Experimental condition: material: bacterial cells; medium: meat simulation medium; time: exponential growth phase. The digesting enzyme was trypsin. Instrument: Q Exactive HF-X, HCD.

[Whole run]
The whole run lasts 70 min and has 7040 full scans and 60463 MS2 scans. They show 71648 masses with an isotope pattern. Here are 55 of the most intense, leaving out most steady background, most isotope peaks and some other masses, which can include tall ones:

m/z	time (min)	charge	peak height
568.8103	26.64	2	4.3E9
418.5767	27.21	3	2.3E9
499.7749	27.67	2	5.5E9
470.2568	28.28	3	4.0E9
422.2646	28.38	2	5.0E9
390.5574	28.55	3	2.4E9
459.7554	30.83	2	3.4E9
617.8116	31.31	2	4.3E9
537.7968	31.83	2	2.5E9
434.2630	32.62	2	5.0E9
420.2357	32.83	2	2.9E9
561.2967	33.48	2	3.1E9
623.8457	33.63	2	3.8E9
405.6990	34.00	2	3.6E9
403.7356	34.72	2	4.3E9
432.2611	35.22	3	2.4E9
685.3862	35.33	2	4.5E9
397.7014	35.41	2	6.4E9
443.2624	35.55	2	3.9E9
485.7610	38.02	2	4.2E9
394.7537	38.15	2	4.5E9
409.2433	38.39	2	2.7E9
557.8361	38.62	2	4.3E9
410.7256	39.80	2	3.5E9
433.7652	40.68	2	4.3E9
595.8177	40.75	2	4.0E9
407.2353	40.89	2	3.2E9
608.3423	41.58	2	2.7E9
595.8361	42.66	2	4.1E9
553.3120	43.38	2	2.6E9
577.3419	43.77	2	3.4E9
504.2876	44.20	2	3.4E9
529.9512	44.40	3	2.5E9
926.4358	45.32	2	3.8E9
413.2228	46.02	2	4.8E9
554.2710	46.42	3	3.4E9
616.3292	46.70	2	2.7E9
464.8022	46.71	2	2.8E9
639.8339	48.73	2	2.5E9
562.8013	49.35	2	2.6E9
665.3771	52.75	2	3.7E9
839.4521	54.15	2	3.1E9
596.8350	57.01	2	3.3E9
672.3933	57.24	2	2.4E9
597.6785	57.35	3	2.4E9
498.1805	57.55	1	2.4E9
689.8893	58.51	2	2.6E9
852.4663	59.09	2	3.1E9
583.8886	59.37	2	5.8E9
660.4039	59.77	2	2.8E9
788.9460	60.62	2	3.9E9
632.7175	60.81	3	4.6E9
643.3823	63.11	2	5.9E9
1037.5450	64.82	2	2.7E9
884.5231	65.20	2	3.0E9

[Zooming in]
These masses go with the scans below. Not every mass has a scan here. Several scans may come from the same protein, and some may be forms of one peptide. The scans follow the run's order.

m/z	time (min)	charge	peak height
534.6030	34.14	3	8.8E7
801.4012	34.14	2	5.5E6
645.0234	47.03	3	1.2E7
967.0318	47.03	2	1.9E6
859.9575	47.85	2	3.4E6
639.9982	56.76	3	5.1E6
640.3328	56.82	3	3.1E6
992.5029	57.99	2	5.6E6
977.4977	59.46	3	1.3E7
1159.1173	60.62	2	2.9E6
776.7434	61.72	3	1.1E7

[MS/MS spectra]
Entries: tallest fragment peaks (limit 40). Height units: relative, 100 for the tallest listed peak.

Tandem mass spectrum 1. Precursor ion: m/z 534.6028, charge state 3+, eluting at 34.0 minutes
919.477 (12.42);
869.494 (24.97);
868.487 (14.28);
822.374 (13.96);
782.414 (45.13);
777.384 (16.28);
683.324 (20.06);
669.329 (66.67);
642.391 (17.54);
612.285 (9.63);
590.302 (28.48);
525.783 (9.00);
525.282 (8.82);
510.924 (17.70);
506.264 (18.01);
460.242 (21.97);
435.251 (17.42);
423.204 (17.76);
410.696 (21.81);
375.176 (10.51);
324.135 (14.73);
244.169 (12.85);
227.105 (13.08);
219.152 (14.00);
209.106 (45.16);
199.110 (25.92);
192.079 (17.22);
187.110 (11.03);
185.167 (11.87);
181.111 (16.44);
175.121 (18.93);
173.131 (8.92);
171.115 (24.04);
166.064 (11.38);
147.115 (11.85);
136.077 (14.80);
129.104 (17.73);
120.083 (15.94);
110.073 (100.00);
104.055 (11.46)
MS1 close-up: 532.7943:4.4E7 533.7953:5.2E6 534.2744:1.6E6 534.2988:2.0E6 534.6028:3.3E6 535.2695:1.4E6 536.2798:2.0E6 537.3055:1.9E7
Interpretation: AHDVPYHIYTTER
Reliability: near certain, 99%
Source protein: Cof-type HAD-IIB family hydrolase (BTBSAS_90003, A0A1D2LPH8)
Interpreted peaks: immonium H 110.073, y5 669.329, b2 209.106, y6 782.414, y9++ 590.302, y7++ 460.242, b7++ 410.696, b6 683.324, y1 175.121, y4 506.264, b4 423.204, y12+++ 510.924, a2 181.111, immonium Y 136.077, b3 324.135, y7 919.477

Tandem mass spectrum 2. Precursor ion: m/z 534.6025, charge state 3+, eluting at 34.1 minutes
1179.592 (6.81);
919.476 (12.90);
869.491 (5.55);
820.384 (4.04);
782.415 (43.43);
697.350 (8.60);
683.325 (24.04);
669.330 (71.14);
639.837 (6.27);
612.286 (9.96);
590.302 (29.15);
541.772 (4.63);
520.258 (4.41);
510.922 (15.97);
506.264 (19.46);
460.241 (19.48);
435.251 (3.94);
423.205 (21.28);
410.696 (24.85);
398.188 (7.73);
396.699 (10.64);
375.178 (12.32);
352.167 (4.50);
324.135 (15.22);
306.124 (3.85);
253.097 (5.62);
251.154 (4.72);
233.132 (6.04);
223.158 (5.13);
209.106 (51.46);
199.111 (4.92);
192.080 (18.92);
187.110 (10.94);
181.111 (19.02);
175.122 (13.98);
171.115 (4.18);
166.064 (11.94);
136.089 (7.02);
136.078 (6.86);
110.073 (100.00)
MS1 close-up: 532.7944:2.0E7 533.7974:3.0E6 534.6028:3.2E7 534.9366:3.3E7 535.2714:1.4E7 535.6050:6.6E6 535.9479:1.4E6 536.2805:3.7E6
The same precursor as scan 1 and at about the same time. The peaks in common include that scan's y1, y4, y5, y6, y7, y7++, y9++ and y12+++.
Interpretation: AHDVPYHIYTTER
Reliability: near certain, 99%
Source protein: Cof-type HAD-IIB family hydrolase (BTBSAS_90003, A0A1D2LPH8)
Interpreted peaks: immonium H 110.073, y5 669.330, b2 209.106, y6 782.415, y9++ 590.302, b7++ 410.696, b6 683.325, b4 423.205, y7++ 460.241, y4 506.264, a2 181.111, y12+++ 510.922, b3 324.135, y1 175.122, y7 919.476, y11++ 697.350, PYH internal 398.188, immonium Y 136.078, y9 1179.592, y10++ 639.837, HD internal 253.097, HI-CO internal 223.158, HI internal 251.154, y8++ 541.772, HDV internal 352.167, b5 520.258, b7 820.384, b3-H2O 306.124

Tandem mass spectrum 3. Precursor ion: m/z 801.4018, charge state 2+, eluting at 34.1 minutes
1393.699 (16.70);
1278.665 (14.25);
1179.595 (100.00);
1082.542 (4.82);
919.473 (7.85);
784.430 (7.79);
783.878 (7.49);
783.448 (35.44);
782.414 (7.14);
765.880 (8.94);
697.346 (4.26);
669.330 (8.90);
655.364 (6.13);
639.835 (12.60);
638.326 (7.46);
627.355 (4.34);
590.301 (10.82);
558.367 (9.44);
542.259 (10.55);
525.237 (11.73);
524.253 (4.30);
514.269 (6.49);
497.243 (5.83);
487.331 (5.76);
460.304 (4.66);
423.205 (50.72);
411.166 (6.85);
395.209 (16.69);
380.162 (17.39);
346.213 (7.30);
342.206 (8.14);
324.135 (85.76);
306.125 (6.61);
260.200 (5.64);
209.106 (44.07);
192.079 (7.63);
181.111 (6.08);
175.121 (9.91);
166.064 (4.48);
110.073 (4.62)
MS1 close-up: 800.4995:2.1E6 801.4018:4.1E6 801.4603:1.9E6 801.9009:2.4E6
Same neutral mass as scan 1, at another charge and at about the same time. The peaks in common include scan 1's b2, b3, b4, y1, y5, y6, y7 and y9++.
Interpretation: AHDVPYHIYTTER
Reliability: near certain, 99%
Source protein: Cof-type HAD-IIB family hydrolase (BTBSAS_90003, A0A1D2LPH8)
Interpreted peaks: y9 1179.595, b3 324.135, b4 423.205, b2 209.106, y11 1393.699, a4 395.209, y10 1278.665, y10++ 639.835, y9++ 590.301, y1 175.121, y12++ 765.880, y5 669.330, y7 919.473, y6 782.414, b3-H2O 306.125, a2 181.111, y8 1082.542, immonium H 110.073, y11++ 697.346

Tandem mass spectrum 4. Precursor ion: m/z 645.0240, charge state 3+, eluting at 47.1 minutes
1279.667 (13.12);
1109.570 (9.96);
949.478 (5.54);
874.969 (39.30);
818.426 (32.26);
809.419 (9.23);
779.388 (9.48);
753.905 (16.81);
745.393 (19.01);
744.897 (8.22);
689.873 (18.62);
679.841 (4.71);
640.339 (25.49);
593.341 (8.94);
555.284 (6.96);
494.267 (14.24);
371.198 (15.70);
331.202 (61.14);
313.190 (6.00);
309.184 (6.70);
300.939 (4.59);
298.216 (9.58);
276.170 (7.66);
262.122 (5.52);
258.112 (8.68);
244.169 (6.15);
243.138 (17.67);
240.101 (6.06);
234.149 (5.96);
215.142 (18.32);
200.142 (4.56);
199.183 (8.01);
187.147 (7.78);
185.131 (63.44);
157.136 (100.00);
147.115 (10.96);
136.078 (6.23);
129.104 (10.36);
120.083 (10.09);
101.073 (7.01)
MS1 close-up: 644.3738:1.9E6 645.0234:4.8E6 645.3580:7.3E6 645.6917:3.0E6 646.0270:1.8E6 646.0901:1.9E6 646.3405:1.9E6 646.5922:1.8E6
Interpretation: ALLEQVGLSDKADVYPSK
Reliability: near certain, 99%
Source protein: Amino acid ABC transporter ATP-binding protein (artR, A0A1D2KPF1)
Interpreted peaks: a2 157.136, b2 185.131, y3 331.202, y16++ 874.969, y15++ 818.426, y12++ 640.339, y14-NH3++ 745.393, y13++ 689.873, LE-CO internal 215.142, LE internal 243.138, y14++ 753.905, LEQ internal 371.198, y4 494.267, y12 1279.667, y1 147.115, y1-H2O 129.104, y10 1109.570, b3 298.216, y15-H2O++ 809.419, y5 593.341, EQ internal 258.112, y14-H2O++ 744.897, immonium Q 101.073, y10++ 555.284, immonium Y 136.078, EQ-H2O internal 240.101, y3-H2O 313.190, y2 234.149, KA internal 200.142

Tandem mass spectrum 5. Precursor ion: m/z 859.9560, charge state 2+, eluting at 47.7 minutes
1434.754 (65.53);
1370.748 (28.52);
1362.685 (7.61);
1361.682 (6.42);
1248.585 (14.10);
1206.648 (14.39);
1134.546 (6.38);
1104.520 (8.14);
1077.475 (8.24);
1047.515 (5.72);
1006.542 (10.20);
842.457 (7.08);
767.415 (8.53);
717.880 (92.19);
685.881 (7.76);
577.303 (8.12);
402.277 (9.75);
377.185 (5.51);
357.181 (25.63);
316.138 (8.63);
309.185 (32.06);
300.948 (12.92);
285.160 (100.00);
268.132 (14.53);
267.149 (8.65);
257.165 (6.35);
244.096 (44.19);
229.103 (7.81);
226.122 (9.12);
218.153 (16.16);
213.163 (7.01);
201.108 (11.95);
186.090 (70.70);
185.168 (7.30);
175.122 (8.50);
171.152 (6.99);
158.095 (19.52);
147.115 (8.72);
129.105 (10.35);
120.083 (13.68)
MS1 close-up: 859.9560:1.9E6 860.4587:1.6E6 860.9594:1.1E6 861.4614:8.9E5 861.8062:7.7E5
Interpretation: NAVPMSIM(+15.99)EQTVAIAK
Reliability: very likely, 90%
Source protein: Cof-type HAD-IIB family hydrolase (BTBSAS_90003, A0A1D2LPH8)
Interpreted peaks: b3 285.160, y13++ 717.880, b2 186.090, y13 1434.754, y13-CH4SO 1370.748, a2 158.095, y2 218.153, b3-NH3 268.132, y11 1206.648, PM-CO internal 201.108, y1-H2O 129.105, y9 1006.542, y4 402.277, y1 147.115, b3-H2O 267.149, PMS internal 316.138, y14++ 767.415, PM internal 229.103, y13-CH4SO++ 685.881, a3 257.165

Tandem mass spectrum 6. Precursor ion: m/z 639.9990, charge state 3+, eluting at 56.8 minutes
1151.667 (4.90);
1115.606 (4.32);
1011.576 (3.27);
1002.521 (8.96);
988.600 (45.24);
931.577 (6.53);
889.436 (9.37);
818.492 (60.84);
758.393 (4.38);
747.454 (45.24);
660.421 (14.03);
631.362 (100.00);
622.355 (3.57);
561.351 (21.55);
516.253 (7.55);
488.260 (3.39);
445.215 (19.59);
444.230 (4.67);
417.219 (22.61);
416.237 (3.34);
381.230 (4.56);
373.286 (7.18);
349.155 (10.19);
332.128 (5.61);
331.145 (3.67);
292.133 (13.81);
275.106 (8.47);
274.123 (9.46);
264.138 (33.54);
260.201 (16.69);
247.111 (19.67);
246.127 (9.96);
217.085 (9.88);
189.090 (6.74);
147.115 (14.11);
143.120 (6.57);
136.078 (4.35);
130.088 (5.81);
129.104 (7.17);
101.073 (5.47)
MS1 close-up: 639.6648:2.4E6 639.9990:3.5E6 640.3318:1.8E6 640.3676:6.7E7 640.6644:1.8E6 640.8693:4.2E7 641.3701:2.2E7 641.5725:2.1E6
Interpretation: unidentified

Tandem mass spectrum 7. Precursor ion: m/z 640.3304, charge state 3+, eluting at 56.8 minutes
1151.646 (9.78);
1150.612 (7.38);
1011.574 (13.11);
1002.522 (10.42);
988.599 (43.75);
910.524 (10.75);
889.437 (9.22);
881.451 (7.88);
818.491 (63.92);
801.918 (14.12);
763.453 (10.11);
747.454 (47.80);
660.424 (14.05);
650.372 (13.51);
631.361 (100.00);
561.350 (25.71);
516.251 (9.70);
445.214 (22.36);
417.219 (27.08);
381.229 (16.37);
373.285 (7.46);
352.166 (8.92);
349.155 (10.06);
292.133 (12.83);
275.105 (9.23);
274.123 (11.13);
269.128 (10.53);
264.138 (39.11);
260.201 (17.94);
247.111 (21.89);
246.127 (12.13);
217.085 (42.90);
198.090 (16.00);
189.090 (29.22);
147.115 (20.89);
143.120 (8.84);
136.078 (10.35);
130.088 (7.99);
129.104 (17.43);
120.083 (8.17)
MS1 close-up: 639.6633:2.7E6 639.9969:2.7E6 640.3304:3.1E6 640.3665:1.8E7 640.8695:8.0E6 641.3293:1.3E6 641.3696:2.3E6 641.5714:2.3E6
Interpretation: unknown

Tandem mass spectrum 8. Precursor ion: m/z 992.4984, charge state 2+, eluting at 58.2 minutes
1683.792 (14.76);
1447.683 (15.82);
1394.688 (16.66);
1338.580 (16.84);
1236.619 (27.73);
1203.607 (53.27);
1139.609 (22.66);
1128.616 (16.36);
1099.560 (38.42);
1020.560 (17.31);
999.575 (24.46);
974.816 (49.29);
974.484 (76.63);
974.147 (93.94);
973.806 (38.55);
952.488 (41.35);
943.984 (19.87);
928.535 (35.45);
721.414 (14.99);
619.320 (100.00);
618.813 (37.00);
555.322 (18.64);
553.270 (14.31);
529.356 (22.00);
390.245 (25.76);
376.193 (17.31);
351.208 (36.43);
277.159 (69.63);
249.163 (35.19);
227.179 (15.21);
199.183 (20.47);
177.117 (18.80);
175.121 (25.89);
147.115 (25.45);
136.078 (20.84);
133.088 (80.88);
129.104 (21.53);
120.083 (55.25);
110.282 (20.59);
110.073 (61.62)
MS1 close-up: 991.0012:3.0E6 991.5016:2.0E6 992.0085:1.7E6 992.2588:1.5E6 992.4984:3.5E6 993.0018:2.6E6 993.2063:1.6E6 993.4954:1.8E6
Interpretation: YLLFDEPTSALDPEM(+15.99)VK
Reliability: very likely, 90%
Source protein: Amino acid ABC transporter ATP-binding protein (artR, A0A1D2KPF1)
Interpreted peaks: y5 619.320, b2 277.159, immonium F 120.083, y11 1203.607, a2 249.163, b3 390.245, y1 147.115, y11-CH4SO 1139.609, y1-H2O 129.104, immonium Y 136.078, y5-CH4SO 555.322, y3-NH3 376.193, y13 1447.683

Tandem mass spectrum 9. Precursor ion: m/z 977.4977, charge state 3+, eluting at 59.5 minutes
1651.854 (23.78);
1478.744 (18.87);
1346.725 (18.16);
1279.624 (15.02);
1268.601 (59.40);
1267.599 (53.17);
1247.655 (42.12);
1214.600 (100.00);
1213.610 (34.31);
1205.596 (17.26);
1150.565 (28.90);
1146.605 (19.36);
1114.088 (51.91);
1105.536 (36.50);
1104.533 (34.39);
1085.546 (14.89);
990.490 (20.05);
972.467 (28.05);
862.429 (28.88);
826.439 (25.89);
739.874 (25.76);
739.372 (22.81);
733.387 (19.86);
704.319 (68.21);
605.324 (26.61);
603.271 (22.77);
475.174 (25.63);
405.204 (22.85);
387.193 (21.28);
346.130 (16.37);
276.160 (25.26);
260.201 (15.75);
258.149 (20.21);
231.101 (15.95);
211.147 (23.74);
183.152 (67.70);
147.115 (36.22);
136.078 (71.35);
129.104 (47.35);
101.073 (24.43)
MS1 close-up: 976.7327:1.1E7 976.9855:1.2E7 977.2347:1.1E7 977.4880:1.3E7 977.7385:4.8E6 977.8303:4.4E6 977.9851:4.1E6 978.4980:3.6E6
Interpretation: TEDEKTPYTITPDILGALHEDEAMLK
Reliability: very likely, 90%
Source protein: Cof-type HAD-IIB family hydrolase (BTBSAS_90003, A0A1D2LPH8)
Interpreted peaks: immonium Y 136.078, b6 704.319, y20++ 1114.088, y1-H2O 129.104, y1 147.115, y11 1213.610, y8 972.467, y15++ 826.439, b4 475.174, y15 1651.854, b5 603.271, b3 346.130, b2 231.101, y2 260.201, b11 1279.624, y9 1085.546

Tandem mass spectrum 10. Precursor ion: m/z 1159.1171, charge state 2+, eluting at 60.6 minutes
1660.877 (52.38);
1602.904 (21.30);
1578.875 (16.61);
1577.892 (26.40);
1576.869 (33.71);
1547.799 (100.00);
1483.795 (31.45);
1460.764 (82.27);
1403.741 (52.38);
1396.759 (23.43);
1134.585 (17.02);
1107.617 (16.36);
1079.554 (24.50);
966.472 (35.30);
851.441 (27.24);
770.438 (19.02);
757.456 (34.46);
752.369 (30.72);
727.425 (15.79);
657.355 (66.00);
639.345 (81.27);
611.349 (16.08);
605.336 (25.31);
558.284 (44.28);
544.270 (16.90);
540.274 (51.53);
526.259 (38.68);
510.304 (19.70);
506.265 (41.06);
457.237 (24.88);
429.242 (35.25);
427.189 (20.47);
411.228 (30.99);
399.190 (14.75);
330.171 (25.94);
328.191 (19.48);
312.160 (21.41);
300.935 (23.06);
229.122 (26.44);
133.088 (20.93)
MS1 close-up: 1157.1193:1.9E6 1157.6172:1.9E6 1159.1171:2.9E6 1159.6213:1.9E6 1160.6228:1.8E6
Interpretation: LDVETVISGPNLLDVM(+15.99)VGNSTK
Reliability: near certain, 99%
Source protein: Cof-type HAD-IIB family hydrolase (BTBSAS_90003, A0A1D2LPH8)
Interpreted peaks: y15 1547.799, y14 1460.764, b6-H2O 639.345, b6 657.355, y13 1403.741, y16 1660.877, b5-H2O 540.274, b5 558.284, y5 506.265, y9 966.472, a4 429.242, y15-CH4SO 1483.795, y7 752.369, y8 851.441, b2 229.122, VET internal 330.171, y6 605.336, b4 457.237, y10 1079.554, y14-CH4SO 1396.759, VET-H2O internal 312.160, b3 328.191, b7 770.438

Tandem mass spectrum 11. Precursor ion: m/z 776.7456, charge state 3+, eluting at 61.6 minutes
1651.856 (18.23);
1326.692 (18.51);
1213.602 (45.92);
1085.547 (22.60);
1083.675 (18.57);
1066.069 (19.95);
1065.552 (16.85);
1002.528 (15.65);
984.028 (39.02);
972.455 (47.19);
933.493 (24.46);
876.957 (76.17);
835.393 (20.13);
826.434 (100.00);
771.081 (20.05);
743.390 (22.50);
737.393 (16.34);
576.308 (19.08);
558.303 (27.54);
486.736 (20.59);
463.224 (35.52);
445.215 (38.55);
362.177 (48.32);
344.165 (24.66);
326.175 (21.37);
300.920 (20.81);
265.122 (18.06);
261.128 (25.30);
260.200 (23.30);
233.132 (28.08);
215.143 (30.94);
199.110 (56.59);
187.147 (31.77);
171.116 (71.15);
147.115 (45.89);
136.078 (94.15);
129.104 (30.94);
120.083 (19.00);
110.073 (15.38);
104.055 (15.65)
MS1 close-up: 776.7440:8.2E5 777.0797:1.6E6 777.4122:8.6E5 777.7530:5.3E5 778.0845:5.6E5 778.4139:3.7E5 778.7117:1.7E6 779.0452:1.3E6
Against scan 9, the neutral mass is about 602.26 Da lighter. Shared peaks include scan 9's y1, y2, y8, y9, y11, y15 and y15++.
Interpretation: TPYTITPDILGALHEDEAMLK
Reliability: near certain, 99%
Source protein: Cof-type HAD-IIB family hydrolase (BTBSAS_90003, A0A1D2LPH8)
Interpreted peaks: y15++ 826.434, immonium Y 136.078, y16++ 876.957, a2 171.116, b2 199.110, b3 362.177, y8 972.455, y11 1213.602, y1 147.115, y18++ 984.028, b4-H2O 445.215, b4 463.224, TI-CO internal 187.147, y1-H2O 129.104, TI internal 215.143, PY-CO internal 233.132, b5-H2O 558.303, PY internal 261.128, b3-H2O 344.165, y17++ 933.493, y2 260.200, y9 1085.547, PDI internal 326.175, y8++ 486.736, y7 835.393, b5 576.308, y12 1326.692, y15 1651.856, YT internal 265.122, y19++ 1065.552, immonium M 104.055, b9 1002.528, immonium H 110.073

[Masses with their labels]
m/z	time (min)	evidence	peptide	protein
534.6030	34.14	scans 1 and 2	AHDVPYHIYTTER	Cof-type HAD-IIB family hydrolase (A0A1D2LPH8)
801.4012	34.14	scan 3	AHDVPYHIYTTER	Cof-type HAD-IIB family hydrolase (A0A1D2LPH8)
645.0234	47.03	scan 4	ALLEQVGLSDKADVYPSK	artR
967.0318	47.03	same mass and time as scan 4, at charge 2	ALLEQVGLSDKADVYPSK	artR
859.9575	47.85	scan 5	NAVPMSIM(+15.99)EQTVAIAK	Cof-type HAD-IIB family hydrolase (A0A1D2LPH8)
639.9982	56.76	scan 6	not assigned	-
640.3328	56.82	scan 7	not assigned	-
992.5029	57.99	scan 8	YLLFDEPTSALDPEM(+15.99)VK	artR
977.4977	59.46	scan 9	TEDEKTPYTITPDILGALHEDEAMLK	Cof-type HAD-IIB family hydrolase (A0A1D2LPH8)
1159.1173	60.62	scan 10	LDVETVISGPNLLDVM(+15.99)VGNSTK	Cof-type HAD-IIB family hydrolase (A0A1D2LPH8)
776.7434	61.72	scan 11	TPYTITPDILGALHEDEAMLK	Cof-type HAD-IIB family hydrolase (A0A1D2LPH8)

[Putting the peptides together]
- Scans 1, 2, 3, 5, 9, 10 and 11: 5 peptides of Cof-type HAD-IIB family hydrolase (BTBSAS_90003, A0A1D2LPH8). These scans cover residues 86-114, 136-161 and 182-203 of its 277 residues.
- Scans 4 and 8: 2 peptides of Amino acid ABC transporter ATP-binding protein (artR, A0A1D2KPF1). These scans cover residues 120-137 and 158-174 of its 241 residues.